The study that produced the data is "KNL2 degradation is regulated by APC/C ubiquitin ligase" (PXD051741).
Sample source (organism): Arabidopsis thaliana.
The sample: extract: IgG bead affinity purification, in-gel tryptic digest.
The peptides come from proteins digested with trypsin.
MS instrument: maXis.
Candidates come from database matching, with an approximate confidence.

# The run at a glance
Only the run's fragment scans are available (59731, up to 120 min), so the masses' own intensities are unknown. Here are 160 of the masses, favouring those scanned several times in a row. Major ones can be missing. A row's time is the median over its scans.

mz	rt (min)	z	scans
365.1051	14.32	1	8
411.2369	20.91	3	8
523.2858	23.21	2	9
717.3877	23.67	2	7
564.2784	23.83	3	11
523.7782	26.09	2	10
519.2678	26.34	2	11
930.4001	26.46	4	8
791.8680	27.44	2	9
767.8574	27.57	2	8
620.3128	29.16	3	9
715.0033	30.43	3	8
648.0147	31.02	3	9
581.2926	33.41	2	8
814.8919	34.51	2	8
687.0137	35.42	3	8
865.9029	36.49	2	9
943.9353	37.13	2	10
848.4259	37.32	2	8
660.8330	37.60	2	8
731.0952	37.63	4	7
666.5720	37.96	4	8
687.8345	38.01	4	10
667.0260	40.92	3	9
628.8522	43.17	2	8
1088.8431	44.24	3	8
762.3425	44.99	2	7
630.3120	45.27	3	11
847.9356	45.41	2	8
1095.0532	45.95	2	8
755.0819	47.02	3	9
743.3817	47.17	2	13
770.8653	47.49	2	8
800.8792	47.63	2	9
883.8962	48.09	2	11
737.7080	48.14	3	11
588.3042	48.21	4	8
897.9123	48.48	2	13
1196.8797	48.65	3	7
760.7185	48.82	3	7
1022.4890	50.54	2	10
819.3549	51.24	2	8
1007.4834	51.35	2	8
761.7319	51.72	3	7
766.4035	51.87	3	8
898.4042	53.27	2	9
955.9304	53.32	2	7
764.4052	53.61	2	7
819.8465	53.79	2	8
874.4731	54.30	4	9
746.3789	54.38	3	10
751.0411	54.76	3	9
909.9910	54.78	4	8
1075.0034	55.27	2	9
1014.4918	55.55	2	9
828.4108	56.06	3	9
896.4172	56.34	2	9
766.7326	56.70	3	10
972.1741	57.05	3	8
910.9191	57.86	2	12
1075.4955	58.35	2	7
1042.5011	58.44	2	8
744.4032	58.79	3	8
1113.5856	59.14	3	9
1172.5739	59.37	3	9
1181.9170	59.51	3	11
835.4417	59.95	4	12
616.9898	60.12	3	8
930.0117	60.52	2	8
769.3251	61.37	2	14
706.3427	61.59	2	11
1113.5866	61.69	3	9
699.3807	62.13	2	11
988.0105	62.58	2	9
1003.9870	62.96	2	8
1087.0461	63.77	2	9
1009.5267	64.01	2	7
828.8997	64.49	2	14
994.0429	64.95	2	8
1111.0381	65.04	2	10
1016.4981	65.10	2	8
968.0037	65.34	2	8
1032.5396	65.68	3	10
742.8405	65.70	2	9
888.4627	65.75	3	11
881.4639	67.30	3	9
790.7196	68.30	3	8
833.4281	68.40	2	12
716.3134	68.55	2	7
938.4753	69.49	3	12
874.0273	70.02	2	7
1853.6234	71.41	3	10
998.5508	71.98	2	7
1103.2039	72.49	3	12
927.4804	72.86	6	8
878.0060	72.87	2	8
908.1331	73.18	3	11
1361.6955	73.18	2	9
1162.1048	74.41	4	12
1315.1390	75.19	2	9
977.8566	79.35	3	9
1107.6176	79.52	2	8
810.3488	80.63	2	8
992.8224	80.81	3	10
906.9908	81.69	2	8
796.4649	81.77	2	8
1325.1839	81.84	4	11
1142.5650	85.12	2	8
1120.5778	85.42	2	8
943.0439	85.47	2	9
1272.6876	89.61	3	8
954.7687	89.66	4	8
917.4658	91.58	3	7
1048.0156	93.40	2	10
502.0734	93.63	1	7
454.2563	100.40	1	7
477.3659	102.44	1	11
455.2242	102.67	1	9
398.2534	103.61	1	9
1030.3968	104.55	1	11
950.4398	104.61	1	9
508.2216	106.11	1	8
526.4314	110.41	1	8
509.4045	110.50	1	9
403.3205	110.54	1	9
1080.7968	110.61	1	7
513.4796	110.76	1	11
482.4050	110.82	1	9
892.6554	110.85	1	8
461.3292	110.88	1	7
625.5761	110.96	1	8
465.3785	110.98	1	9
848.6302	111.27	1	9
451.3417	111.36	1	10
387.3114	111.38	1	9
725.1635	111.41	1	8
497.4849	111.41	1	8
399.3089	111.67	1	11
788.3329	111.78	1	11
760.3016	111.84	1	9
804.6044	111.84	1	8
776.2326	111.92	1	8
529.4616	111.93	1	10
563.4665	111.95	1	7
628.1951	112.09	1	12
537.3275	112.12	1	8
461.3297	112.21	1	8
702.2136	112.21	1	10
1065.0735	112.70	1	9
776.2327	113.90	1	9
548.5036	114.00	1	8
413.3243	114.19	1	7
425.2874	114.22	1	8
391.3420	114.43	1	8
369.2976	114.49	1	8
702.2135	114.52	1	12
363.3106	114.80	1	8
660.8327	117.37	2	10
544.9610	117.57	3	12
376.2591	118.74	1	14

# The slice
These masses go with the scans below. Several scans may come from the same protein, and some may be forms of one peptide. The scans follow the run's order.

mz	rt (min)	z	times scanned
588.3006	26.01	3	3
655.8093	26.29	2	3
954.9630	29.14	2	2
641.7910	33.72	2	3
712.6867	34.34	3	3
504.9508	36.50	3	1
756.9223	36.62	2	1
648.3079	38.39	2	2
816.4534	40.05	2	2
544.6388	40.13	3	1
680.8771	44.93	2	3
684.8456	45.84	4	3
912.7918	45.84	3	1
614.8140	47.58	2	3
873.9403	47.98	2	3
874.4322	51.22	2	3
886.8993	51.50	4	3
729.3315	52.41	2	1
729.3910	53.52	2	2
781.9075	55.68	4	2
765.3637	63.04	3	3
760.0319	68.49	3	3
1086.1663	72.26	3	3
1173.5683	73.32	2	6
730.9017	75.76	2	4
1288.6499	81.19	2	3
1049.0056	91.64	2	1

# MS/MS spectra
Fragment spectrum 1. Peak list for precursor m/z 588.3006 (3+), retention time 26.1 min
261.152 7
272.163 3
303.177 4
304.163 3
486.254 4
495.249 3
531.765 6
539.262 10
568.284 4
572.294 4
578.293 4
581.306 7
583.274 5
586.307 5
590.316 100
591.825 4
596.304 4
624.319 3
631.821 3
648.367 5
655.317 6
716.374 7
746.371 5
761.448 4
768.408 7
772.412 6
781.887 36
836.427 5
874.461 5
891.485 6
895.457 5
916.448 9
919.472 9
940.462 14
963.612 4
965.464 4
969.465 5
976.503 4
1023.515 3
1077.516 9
Annotated peaks: -
First choice: not identified

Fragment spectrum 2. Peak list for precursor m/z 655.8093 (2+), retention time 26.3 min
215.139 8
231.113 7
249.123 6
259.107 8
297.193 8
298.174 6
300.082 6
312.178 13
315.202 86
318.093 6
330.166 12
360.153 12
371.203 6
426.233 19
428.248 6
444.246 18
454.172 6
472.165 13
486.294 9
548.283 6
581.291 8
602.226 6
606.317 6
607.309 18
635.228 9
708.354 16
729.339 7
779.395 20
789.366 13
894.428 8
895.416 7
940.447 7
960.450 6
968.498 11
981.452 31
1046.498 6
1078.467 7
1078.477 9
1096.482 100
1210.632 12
Annotated peaks: {"315.202": "y3 +PAK", "444.246": "y4 +E", "607.309": "y5 +Y", "708.354": "y6 +T", "779.395": "y7 +A", "894.428": "y8 +D", "981.452": "y9 +S", "1096.482": "y10 +D", "215.139": "b2 +TL", "330.166": "b3 +D", "297.193": "y3-H2O", "298.174": "y3-NH3", "426.233": "y4-H2O", "1078.467": "y10-H2O", "300.082": "internal-DSD-H2O", "318.093": "internal-DSD"}
First choice: TLDSDATYEPAK [confident]

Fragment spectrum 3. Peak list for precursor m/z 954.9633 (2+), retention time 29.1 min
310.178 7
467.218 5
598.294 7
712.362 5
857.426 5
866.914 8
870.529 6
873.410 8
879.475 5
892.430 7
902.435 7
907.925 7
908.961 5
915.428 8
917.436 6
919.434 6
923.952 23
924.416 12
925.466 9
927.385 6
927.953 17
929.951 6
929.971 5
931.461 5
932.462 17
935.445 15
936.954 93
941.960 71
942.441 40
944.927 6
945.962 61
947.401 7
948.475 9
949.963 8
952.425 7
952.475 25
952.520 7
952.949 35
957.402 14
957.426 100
Annotated peaks: -
First choice: no confident match

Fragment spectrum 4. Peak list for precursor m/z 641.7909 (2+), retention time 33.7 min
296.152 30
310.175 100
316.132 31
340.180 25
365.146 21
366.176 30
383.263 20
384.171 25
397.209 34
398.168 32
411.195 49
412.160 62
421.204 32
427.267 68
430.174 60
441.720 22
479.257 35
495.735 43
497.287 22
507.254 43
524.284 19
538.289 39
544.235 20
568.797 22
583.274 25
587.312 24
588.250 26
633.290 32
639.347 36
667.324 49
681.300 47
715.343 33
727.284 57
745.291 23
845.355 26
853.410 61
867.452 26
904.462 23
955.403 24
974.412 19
Annotated peaks: {"310.175": "y2 +YK", "538.289": "y4 +VE", "667.324": "y5 +E", "853.410": "y6 +W", "495.735": "y7(2+) +H", "430.174": "b3 +EYH", "745.291": "b5 +WE", "421.204": "y3-H2O", "412.160": "b3-H2O", "727.284": "b5-H2O", "955.403": "b7-H2O", "544.235": "internal-WEVE"}
First choice: EYHWEVEYK [confident]

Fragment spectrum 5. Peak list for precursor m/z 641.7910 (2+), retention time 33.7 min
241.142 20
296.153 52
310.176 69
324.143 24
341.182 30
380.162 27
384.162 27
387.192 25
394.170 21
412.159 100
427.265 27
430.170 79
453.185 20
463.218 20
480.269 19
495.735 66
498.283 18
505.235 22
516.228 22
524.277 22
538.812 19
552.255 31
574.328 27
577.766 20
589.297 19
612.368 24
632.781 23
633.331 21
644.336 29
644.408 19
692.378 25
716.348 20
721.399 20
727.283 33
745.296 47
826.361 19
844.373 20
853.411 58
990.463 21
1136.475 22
The same precursor as scan 4 and at about the same time. Shared peaks include that scan's b3, b5, y2, y6 and y7(2+).
Annotated peaks: {"310.176": "y2 +YK", "853.411": "y6", "990.463": "y7 +H", "495.735": "y7(2+)", "430.170": "b3 +EYH", "745.296": "b5 +WE", "844.373": "b6 +V", "1136.475": "b8 +EY", "412.159": "b3-H2O", "727.283": "b5-H2O", "826.361": "b6-H2O", "632.781": "precursor-H2O(2+)", "296.153": "internal-HW-CO", "324.143": "internal-HW", "453.185": "internal-HWE", "552.255": "internal-HWEV"}
First choice: EYHWEVEYK [confident]

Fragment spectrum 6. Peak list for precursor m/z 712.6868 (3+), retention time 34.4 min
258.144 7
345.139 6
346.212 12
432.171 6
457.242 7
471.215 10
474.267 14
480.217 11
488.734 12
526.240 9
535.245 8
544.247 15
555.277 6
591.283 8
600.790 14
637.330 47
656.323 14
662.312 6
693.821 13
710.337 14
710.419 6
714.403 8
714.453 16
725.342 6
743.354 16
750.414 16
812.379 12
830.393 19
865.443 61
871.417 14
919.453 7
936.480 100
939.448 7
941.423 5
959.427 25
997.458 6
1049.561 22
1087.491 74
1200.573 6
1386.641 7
Annotated peaks: {"346.212": "y3 +AQK", "474.267": "y4 +Q", "637.330": "y5 +Y", "750.414": "y6 +L", "865.443": "y7 +D", "936.480": "y8 +A", "1049.561": "y9 +I", "555.277": "b5", "656.323": "b6 +T", "743.354": "b7 +S", "830.393": "b8 +S", "959.427": "b9 +E", "480.217": "b9(2+)", "1087.491": "b10 +Q", "544.247": "b10(2+)", "1200.573": "b11 +I", "600.790": "b11(2+)", "1386.641": "b13 +AD", "693.821": "b13(2+)", "258.144": "y2-NH3", "457.242": "y4-NH3", "919.453": "y8-NH3", "725.342": "b7-H2O", "812.379": "b8-H2O", "941.423": "b9-H2O", "471.215": "b9-H2O(2+)", "535.245": "b10-H2O(2+)", "345.139": "internal-SEQ", "432.171": "internal-SSEQ"}
First choice: KPEEATSSEQIADLYQAQK [confident]

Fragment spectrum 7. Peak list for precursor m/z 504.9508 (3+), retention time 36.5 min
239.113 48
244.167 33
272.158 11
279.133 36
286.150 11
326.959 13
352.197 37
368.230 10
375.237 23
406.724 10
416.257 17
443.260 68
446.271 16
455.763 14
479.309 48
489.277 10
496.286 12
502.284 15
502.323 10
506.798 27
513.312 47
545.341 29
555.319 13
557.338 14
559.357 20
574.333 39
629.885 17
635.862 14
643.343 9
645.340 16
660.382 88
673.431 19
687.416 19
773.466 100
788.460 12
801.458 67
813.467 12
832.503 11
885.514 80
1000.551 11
Annotated peaks: {"375.237": "y3 +SLR", "545.341": "y5 +GI", "673.431": "y6 +K", "788.460": "y7 +D", "885.514": "y8 +P", "443.260": "y8(2+)", "1000.551": "y9 +D", "513.312": "b6", "272.158": "internal-TGI"}
First choice: AATGIVDPDKGISLR [probable]

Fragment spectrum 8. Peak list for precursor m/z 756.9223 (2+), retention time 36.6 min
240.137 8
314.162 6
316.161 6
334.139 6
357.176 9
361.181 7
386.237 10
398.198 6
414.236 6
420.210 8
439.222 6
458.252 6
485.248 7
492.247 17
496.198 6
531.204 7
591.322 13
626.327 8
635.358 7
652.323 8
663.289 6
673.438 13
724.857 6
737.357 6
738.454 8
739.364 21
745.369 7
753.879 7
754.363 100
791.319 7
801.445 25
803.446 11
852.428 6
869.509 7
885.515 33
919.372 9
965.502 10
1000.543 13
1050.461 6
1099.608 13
Same neutral mass as scan 7, in a different charge state and at about the same time. Shared peaks include that scan's y6, y8 and y9.
Annotated peaks: {"673.438": "y6", "885.515": "y8 +PD", "1000.543": "y9 +D", "1099.608": "y10 +V", "635.358": "y12(2+) +GI", "414.236": "b5", "386.237": "a5"}
First choice: AATGIVDPDKGISLR [probable]

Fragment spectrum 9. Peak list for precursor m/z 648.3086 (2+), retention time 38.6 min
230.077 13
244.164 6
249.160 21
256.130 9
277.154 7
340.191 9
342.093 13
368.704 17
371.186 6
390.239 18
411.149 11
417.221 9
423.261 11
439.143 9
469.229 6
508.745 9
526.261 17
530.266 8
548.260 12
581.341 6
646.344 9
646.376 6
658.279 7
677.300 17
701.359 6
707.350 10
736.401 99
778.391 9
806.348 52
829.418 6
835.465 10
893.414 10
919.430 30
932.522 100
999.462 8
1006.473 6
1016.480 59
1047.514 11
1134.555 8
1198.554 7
Annotated peaks: {"707.350": "y6", "778.391": "y7 +A", "893.414": "y8 +D", "1198.554": "y11 +SAF", "256.130": "b3 +PSA", "530.266": "y5-CH4SO", "829.418": "y8-CH4SO", "1134.555": "y11-CH4SO"}
First choice: PSAFDALM[Oxidation]SNAR [likely]

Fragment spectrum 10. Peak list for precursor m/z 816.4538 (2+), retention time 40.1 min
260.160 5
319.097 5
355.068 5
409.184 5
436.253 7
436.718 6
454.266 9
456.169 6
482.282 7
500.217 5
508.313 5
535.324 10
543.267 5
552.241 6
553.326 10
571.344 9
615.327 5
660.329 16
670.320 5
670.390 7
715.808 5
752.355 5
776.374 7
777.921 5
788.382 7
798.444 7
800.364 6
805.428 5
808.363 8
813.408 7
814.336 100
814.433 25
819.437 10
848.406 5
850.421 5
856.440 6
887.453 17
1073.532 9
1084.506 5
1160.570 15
Annotated peaks: {"482.282": "y4", "805.428": "y6 +HW", "615.327": "b6", "788.382": "y6-NH3"}
First choice: LTTEGLVIHWHGIR [possible]

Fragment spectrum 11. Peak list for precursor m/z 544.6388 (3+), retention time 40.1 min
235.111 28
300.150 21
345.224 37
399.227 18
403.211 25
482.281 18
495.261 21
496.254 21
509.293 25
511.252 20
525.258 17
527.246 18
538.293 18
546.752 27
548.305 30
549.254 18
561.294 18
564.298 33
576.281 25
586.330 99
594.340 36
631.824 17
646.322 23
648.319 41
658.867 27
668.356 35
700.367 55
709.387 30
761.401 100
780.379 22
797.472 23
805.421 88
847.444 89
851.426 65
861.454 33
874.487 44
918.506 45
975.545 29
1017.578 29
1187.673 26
Annotated peaks: {"345.224": "y3 +GIR", "482.281": "y4 +H", "668.356": "y5 +W", "805.421": "y6 +H", "403.211": "y6(2+)", "918.506": "y7 +I", "1017.578": "y8 +V", "509.293": "y8(2+)", "1187.673": "y10 +GL", "594.340": "y10(2+)", "658.867": "y11(2+) +E", "709.387": "y12(2+) +T"}
First choice: LTTEGLVIHWHGIR [confident]

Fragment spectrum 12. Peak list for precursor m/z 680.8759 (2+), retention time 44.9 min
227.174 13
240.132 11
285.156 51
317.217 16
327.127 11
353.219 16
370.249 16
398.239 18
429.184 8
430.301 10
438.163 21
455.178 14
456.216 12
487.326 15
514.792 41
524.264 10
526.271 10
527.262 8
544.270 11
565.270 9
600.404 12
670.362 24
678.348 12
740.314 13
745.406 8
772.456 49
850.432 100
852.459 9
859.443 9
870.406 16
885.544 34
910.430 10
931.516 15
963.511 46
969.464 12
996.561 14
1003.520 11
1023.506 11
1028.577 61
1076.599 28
Annotated peaks: {"317.217": "y3 +VAK", "430.301": "y4 +L", "487.326": "y5 +G", "600.404": "y6 +L", "772.456": "y8 +GD", "885.544": "y9 +L", "996.561": "y10-H2O", "327.127": "b3-NH3", "740.314": "b7-H2O", "910.430": "b9-H2O", "1023.506": "b10-H2O", "670.362": "precursor-H2O(2+)"}
First choice: QNTELGDLGLVAK with an M+3 precursor [confident]

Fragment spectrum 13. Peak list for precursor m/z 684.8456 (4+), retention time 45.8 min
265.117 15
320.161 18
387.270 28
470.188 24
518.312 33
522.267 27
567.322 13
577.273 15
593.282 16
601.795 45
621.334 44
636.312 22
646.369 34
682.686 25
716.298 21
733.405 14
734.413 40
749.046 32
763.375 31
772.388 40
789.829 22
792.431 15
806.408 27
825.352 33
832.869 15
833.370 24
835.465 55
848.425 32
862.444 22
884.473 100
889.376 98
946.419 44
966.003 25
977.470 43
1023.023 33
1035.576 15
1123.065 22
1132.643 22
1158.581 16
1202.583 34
Annotated peaks: {"522.267": "y4", "621.334": "y5 +V", "734.413": "y6 +L", "835.465": "y7 +T", "1035.576": "y9 +SI", "1132.643": "y10 +P", "792.431": "y14(2+)", "884.473": "y16(2+) +PS", "966.003": "y17(2+) +Y", "1023.023": "y18(2+) +N", "1123.065": "y20(2+) +AE", "749.046": "y20(3+)", "1158.581": "y21(2+) +A", "806.408": "y22(3+) +T", "320.161": "b3 +GVY", "636.312": "internal-PSHADK"}
First choice: GVYTAAENYPSHADKPSITLVEAFR [confident]

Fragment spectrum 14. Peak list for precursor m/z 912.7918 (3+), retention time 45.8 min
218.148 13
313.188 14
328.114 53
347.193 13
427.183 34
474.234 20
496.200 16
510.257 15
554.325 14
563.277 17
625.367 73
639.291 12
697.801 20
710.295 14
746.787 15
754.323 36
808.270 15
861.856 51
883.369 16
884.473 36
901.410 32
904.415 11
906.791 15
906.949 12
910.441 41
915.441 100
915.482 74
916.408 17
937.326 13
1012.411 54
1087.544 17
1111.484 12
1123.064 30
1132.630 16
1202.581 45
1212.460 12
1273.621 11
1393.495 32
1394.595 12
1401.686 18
Same neutral mass as scan 13, at another charge and at about the same time. Shared peaks include that scan's y10, y16(2+) and y20(2+).
Annotated peaks: {"1132.630": "y10", "884.473": "y16(2+)", "1087.544": "y19(2+) +ENY", "1123.064": "y20(2+) +A", "563.277": "b6", "474.234": "b5-H2O", "906.791": "precursor-H2O(3+)"}
First choice: GVYTAAENYPSHADKPSITLVEAFR [possible]

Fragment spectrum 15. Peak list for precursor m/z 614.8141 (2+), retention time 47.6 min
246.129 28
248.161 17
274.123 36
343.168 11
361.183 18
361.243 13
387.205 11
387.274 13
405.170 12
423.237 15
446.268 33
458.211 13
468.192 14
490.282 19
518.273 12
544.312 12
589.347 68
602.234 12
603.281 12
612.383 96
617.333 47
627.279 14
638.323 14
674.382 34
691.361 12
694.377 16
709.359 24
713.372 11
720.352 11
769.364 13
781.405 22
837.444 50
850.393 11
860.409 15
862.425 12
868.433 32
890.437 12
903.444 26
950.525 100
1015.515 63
Annotated peaks: {"248.161": "y2 +TK", "361.243": "y3 +I", "490.282": "y4 +E", "694.377": "y6 +FG", "781.405": "y7 +S", "868.433": "y8 +S", "1015.515": "y9 +F", "361.183": "b3 +NVF"}
First choice: NVFSSFGEITK [confident]

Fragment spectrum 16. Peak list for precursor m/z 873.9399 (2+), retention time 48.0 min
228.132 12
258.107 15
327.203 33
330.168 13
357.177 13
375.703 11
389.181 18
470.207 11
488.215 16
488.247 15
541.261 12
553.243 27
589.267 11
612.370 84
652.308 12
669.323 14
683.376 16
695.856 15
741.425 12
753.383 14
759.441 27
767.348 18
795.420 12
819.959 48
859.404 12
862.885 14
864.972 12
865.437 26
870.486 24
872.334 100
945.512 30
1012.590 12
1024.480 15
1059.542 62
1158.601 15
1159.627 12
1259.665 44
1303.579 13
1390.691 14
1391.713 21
Annotated peaks: {"612.370": "y6", "759.441": "y7 +F", "945.512": "y9 +GE", "1059.542": "y10 +N", "1158.601": "y11 +V", "1259.665": "y12 +T", "1390.691": "y13 +M", "695.856": "y13(2+)", "258.107": "b3 +EGA", "357.177": "b4 +V", "488.215": "b5 +M", "589.267": "b6 +T", "859.404": "b9 +VNG", "741.425": "y7-H2O", "870.486": "y8-H2O", "470.207": "b5-H2O", "865.437": "precursor-NH3(2+)", "228.132": "internal-GAV"}
First choice: EGAVMTVNGEFPGPTIK [confident]

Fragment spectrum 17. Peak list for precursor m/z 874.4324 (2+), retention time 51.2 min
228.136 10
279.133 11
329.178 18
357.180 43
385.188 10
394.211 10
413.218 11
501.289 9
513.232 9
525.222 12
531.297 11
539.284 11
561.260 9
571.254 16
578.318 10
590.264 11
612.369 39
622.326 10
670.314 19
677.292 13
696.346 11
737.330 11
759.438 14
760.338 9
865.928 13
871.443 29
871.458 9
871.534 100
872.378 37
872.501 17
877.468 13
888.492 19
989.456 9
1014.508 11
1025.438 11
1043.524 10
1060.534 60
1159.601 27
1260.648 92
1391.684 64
Relative to scan 16, this peptide measures about 0.99 Da heavier. Recurring here: that scan's b4, y6 and y7. Moved by the same mass, divided by the ion's charge: scan 16's y10 to 1060.534, y11 to 1159.601, y12 to 1260.648, y13 to 1391.684, y13(2+) to 696.346.
Annotated peaks: {"612.369": "y6", "759.438": "y7 +F", "888.492": "y8 +E", "1060.534": "y10 +N[Deamidated]G", "1159.601": "y11 +V", "1260.648": "y12 +T", "1391.684": "y13 +M", "696.346": "y13(2+)", "357.180": "b4", "871.458": "y8-NH3", "1043.524": "y10-NH3", "622.326": "y12-NH3(2+)", "571.254": "b6-H2O", "670.314": "b7-H2O", "865.928": "precursor-NH3(2+)", "228.136": "internal-GAV"}
First choice: EGAVMTVN[Deamidated]GEFPGPTIK [probable]

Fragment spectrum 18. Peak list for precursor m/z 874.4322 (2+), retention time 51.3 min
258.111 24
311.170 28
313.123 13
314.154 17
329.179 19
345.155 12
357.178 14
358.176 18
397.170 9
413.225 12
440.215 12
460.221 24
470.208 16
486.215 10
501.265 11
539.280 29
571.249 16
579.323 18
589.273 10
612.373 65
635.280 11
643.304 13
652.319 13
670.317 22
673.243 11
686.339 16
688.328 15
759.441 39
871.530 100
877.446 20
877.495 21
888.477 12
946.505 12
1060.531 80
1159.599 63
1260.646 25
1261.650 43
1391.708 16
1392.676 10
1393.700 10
The same precursor as scan 17 and at about the same time. The peaks in common include scan 17's b4, y6, y7, y8, y10, y11, y12 and y13.
Annotated peaks: {"612.373": "y6", "759.441": "y7 +F", "888.477": "y8 +E", "1060.531": "y10 +N[Deamidated]G", "1159.599": "y11 +V", "1260.646": "y12 +T", "1391.708": "y13 +M", "258.111": "b3 +EGA", "357.178": "b4 +V", "589.273": "b6 +MT", "688.328": "b7 +V", "470.208": "b5-H2O", "571.249": "b6-H2O", "670.317": "b7-H2O"}
First choice: EGAVMTVN[Deamidated]GEFPGPTIK [probable]

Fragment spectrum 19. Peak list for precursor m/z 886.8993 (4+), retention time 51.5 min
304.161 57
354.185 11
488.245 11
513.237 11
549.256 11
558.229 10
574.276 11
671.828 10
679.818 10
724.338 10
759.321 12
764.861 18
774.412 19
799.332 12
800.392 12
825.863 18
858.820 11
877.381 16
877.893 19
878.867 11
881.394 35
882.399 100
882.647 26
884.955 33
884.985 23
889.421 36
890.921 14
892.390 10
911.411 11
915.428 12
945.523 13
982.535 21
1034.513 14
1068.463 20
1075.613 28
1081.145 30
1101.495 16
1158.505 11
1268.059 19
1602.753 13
Annotated peaks: {"304.161": "y2 +ER", "799.332": "y6", "679.818": "y11(2+)", "877.381": "y23(3+)", "1068.463": "y28(3+)", "1101.495": "y29(3+) +V", "800.392": "b7", "915.428": "b8 +D", "764.861": "b14(2+)", "1081.145": "b29(3+)", "882.399": "precursor-H2O(4+)", "882.647": "precursor-NH3(4+)"}
First choice: ELVSSHFDSGRPTDEEGVEDAFEVLHENDER [probable]

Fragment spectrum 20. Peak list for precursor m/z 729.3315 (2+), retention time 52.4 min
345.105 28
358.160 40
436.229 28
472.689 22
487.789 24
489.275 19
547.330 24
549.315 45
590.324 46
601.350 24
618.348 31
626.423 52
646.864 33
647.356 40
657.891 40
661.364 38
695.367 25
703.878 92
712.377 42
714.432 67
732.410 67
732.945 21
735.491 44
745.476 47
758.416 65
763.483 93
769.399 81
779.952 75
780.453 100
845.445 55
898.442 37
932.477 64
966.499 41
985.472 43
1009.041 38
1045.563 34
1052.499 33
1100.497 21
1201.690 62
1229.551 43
Annotated peaks: {"436.229": "y3 +FNR", "549.315": "y4 +I", "712.377": "y5 +Y", "769.399": "y6 +G", "898.442": "y7 +E", "985.472": "y8 +S", "1100.497": "y9 +D", "1229.551": "y10 +E", "358.160": "b3 +DLE"}
First choice: DLEDSEGYIFNR [confident]

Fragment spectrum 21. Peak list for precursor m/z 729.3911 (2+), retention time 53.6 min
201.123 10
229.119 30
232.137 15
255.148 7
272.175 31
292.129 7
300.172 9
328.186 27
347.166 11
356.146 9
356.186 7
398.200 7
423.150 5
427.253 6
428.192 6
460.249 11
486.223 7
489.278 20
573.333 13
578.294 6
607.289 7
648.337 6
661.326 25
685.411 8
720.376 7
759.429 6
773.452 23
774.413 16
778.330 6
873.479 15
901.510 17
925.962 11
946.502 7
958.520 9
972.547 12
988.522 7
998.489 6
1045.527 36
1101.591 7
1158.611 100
Annotated peaks: {"232.137": "y2 +GR", "347.166": "y3 +N[Deamidated]", "460.249": "y4 +I", "573.333": "y5 +L", "773.452": "y7 +SI", "901.510": "y8 +Q", "972.547": "y9 +A", "1101.591": "y10 +E", "1158.611": "y11 +G", "300.172": "b2 +WI", "272.175": "a2", "720.376": "precursor-H2O(2+)", "201.123": "internal-SI", "229.119": "internal-IN[Deamidated]"}
First choice: WIGEAQSILIN[Deamidated]GR [confident]

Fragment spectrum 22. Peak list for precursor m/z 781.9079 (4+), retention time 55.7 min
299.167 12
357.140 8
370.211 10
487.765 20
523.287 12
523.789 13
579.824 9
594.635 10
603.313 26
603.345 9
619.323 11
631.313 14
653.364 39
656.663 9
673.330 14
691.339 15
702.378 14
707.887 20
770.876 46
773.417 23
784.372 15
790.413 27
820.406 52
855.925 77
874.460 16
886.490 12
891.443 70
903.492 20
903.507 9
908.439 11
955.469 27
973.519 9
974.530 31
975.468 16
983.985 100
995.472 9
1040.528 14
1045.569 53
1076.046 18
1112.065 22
Annotated peaks: {"653.364": "y6", "770.876": "y13(2+)", "820.406": "y14(2+) +V", "855.925": "y15(2+) +A", "891.443": "y16(2+) +A", "594.635": "y16(3+)", "955.469": "y17(2+) +Q", "983.985": "y18(2+) +G", "1040.528": "y19(2+) +L", "1076.046": "y20(2+) +A", "691.339": "b7", "790.413": "b8 +V", "903.492": "b9 +L", "974.530": "b10 +A", "1045.569": "b11 +A", "975.468": "y18-NH3(2+)", "673.330": "b7-H2O", "370.211": "internal-ALGQ"}
First choice: LGFSGQTVLAALGQAAVYNEEHSKPPPNTK [probable]

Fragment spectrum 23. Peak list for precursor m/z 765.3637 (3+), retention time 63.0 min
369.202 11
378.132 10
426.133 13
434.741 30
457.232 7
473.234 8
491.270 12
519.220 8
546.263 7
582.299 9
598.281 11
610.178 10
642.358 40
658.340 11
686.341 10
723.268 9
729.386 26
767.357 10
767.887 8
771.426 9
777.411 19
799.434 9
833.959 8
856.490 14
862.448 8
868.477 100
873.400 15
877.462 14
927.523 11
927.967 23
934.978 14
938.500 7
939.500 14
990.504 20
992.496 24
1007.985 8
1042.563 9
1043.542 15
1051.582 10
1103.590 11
Annotated peaks: {"369.202": "y3 +HGR", "658.340": "y6 +AAF", "771.426": "y7 +I", "868.477": "y8 +P", "434.741": "y8(2+)", "777.411": "y15(2+)", "833.959": "y16(2+) +I", "877.462": "y17(2+) +S", "934.978": "y18(2+) +D", "426.133": "b3 +DYM[Oxidation]", "610.178": "b5-H2O", "723.268": "b6-H2O"}
First choice: DYM[Oxidation]DSIGDSVDLVPIAAFHGR [probable]

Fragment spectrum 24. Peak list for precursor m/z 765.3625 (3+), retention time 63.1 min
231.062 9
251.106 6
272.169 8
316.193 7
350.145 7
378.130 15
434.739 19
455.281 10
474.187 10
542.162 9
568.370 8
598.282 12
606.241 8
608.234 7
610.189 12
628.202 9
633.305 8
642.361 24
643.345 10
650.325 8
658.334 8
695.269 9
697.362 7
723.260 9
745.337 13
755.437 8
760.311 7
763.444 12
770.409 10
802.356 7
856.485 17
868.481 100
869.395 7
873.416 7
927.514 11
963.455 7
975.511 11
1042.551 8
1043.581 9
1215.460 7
The same precursor as scan 23 and at about the same time. Shared peaks include that scan's y6, y8 and y8(2+).
Annotated peaks: {"658.334": "y6", "868.481": "y8 +PI", "434.739": "y8(2+)", "628.202": "b5", "610.189": "b5-H2O", "723.260": "b6-H2O", "251.106": "a2"}
First choice: DYM[Oxidation]DSIGDSVDLVPIAAFHGR [possible]

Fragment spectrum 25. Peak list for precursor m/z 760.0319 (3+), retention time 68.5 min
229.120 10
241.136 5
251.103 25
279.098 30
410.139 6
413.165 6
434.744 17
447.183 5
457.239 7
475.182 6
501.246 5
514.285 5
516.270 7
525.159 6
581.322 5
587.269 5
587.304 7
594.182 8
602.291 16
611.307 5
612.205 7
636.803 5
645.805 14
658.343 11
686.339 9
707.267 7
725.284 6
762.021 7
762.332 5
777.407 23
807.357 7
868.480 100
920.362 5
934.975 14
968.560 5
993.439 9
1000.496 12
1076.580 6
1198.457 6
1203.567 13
Compared with scan 23, the neutral mass is about 16.00 Da lighter. Recurring here: that scan's y6, y8, y8(2+), y15(2+) and y18(2+). Moved by the same mass: that scan's b3 to 410.139.
Annotated peaks: {"516.270": "y4", "587.304": "y5 +A", "658.343": "y6 +A", "868.480": "y8 +PI", "434.744": "y8(2+)", "777.407": "y15(2+)", "934.975": "y18(2+) +DSI", "1000.496": "y19(2+) +M", "279.098": "b2 +DY", "410.139": "b3 +M", "525.159": "b4 +D", "612.205": "b5 +S", "725.284": "b6 +I", "1198.457": "b11", "594.182": "b5-H2O", "707.267": "b6-H2O", "251.103": "a2", "229.120": "internal-DL"}
First choice: DYMDSIGDSVDLVPIAAFHGR [confident]

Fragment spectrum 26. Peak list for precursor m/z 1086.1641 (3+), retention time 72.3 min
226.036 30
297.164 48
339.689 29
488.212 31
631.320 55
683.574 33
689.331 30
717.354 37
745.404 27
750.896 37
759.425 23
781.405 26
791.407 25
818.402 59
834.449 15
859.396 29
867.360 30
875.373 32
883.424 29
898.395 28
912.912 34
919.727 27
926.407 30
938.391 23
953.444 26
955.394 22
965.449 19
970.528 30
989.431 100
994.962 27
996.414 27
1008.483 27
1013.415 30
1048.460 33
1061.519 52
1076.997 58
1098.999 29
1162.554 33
Annotated peaks: {"745.404": "y6", "1061.519": "y9 +SND", "1162.554": "y10 +T", "631.320": "y11(2+) +V", "717.354": "y13(2+) +TA", "898.395": "b7", "1013.415": "b8 +D"}
First choice: LYESFEEDPGYFQFATAVTSNDIDEIQK [probable]

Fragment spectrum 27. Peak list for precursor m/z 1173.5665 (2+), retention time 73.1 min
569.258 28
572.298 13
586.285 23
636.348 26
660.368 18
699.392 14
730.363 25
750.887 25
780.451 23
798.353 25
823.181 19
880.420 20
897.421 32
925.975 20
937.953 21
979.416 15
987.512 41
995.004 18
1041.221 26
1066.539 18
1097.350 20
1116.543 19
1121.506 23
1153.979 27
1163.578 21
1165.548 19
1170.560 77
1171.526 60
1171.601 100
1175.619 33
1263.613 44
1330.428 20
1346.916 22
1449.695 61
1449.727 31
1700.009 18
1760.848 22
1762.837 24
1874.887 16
Annotated peaks: {"660.368": "y5", "987.512": "y8 +PTE", "1116.543": "y9 +E", "1263.613": "y10 +F", "1449.695": "y11 +W", "1760.848": "y14 +PDV", "1874.887": "y15 +N", "937.953": "y15(2+)", "586.285": "b6", "798.353": "b8 +PD", "897.421": "b9 +V", "569.258": "b6-NH3", "880.420": "b9-NH3"}
First choice: VGDSLNPDVWFEPTEVWEVK [probable]

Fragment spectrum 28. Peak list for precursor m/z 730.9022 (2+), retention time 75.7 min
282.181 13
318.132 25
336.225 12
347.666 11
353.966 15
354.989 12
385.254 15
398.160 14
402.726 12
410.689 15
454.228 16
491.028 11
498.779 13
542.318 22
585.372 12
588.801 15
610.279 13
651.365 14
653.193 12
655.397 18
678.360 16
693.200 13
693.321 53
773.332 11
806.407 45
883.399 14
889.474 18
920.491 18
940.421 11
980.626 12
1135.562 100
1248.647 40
Annotated peaks: {"693.321": "y5", "806.407": "y6 +L", "1135.562": "y9 +TDI", "1248.647": "y10 +I", "542.318": "b5", "655.397": "b6 +I"}
First choice: IVITDILC[Carbamidomethyl]NMLR [probable]

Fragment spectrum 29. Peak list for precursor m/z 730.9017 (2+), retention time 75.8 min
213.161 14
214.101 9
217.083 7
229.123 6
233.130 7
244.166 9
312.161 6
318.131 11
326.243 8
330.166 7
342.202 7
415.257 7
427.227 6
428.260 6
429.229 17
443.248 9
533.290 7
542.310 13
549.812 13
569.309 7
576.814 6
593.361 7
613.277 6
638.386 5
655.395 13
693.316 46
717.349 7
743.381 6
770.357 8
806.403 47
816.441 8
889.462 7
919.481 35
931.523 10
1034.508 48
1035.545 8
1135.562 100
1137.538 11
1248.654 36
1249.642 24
Same precursor as scan 28 and at about the same time. The peaks in common include scan 28's b5, b6, y5, y6, y9 and y10.
Annotated peaks: {"533.290": "y4", "693.316": "y5 +C[Carbamidomethyl]", "806.403": "y6 +L", "919.481": "y7 +I", "1034.508": "y8 +D", "1135.562": "y9 +T", "1248.654": "y10 +I", "213.161": "b2 +IV", "326.243": "b3 +I", "542.310": "b5 +TD", "655.395": "b6 +I", "217.083": "internal-TD", "330.166": "internal-ITD", "342.202": "internal-DIL", "443.248": "internal-ITDI"}
First choice: IVITDILC[Carbamidomethyl]NMLR [confident]

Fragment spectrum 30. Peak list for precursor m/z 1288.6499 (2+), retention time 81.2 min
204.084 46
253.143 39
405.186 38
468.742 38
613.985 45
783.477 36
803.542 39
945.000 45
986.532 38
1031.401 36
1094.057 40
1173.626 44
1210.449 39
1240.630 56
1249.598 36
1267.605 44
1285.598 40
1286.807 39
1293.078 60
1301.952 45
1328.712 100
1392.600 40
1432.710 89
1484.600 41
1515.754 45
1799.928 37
Annotated peaks: {"986.532": "y8", "1328.712": "y12", "1799.928": "y17", "1432.710": "b13", "1240.630": "y11-NH3"}
First choice: NLYWAESGDLVAIASDTSFYILK [possible]

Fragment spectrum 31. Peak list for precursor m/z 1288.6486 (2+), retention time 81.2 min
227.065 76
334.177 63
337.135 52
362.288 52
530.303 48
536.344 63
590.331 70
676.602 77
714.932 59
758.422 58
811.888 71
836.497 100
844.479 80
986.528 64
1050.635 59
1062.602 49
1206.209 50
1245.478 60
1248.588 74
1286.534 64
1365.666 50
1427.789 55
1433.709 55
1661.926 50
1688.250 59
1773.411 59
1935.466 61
Annotated peaks: {"536.344": "y4", "986.528": "y8", "1427.789": "y13", "1248.588": "b11"}
First choice: NLYWAESGDLVAIASDTSFYILK [possible]

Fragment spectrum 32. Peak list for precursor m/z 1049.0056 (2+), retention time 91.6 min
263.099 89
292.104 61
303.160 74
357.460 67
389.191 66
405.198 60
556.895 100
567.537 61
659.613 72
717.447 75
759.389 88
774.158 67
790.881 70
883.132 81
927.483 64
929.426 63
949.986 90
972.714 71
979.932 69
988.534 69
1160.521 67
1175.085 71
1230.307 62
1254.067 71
Annotated peaks: -
First choice: no peptide assigned

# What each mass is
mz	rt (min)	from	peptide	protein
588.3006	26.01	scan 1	unknown	-
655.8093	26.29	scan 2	TLDSDATYEPAK	LIG1
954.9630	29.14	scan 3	unknown	-
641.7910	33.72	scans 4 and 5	EYHWEVEYK	L-ascorbate oxidase (A0A654G353)
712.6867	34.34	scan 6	KPEEATSSEQIADLYQAQK	LIG1
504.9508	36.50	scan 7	AATGIVDPDKGISLR	LIG1
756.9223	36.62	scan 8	AATGIVDPDKGISLR	LIG1
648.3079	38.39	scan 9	PSAFDALM[Oxidation]SNAR (uncertain)	LIG1, if the peptide is right
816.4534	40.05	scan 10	LTTEGLVIHWHGIR (uncertain)	L-ascorbate oxidase (A0A654G353), if the peptide is right
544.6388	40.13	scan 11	LTTEGLVIHWHGIR	L-ascorbate oxidase (A0A654G353)
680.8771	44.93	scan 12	QNTELGDLGLVAK with an M+3 precursor	LIG1
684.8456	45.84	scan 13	GVYTAAENYPSHADKPSITLVEAFR	At3g15980
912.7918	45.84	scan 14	GVYTAAENYPSHADKPSITLVEAFR (uncertain)	At3g15980, if the peptide is right
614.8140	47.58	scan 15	NVFSSFGEITK	ATSPEN2
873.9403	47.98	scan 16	EGAVMTVNGEFPGPTIK	L-ascorbate oxidase (A0A654G353)
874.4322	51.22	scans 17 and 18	EGAVMTVN[Deamidated]GEFPGPTIK	L-ascorbate oxidase (A0A654G353)
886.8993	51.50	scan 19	ELVSSHFDSGRPTDEEGVEDAFEVLHENDER	At3g15980
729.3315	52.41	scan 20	DLEDSEGYIFNR	ATSPEN2
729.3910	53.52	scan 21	WIGEAQSILIN[Deamidated]GR	L-ascorbate oxidase (A0A654G353)
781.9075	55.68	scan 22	LGFSGQTVLAALGQAAVYNEEHSKPPPNTK	LIG1
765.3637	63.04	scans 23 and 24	DYM[Oxidation]DSIGDSVDLVPIAAFHGR	LIG1
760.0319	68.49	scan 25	DYMDSIGDSVDLVPIAAFHGR	LIG1
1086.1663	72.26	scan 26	LYESFEEDPGYFQFATAVTSNDIDEIQK	LIG1
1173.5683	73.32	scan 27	VGDSLNPDVWFEPTEVWEVK	LIG1
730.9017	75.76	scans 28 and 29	IVITDILC[Carbamidomethyl]NMLR	LIG1
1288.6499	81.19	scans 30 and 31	NLYWAESGDLVAIASDTSFYILK (uncertain)	At3g15980, if the peptide is right
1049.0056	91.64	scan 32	unknown	-

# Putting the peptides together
- Scans 2, 6, 7, 8, 12, 22, 23, 25, 26, 27, 28 and 29: 9 peptides of DNA ligase 1 (LIG1, Q42572). These scans cover residues 194-205, 260-272, 340-369, 558-585, 602-613, 624-644, 702-721, 733-747 and 759-777 of its 790 residues. Scans 9 and 24 may belong here too.
- Scans 4, 5, 11, 16, 17, 18 and 21: 4 peptides of L-ascorbate oxidase (AN1_LOCUS22906, A0A654G353). These scans cover residues 41-49, 57-73, 88-101 and 199-211 of its 590 residues. Scan 10 may belong here too.
- Scans 13 and 19: 2 peptides of Coatomer subunit beta'-3 (At3g15980, Q8L828). These scans cover residues 494-524 and 817-841 of its 909 residues. Scans 14, 30 and 31 may belong here too.
- Scans 15 and 20: 2 peptides of RNA recognition motif (RRM)-containing protein (ATSPEN2, F4JRD9). These scans cover residues 170-180 and 281-292 of its 823 residues.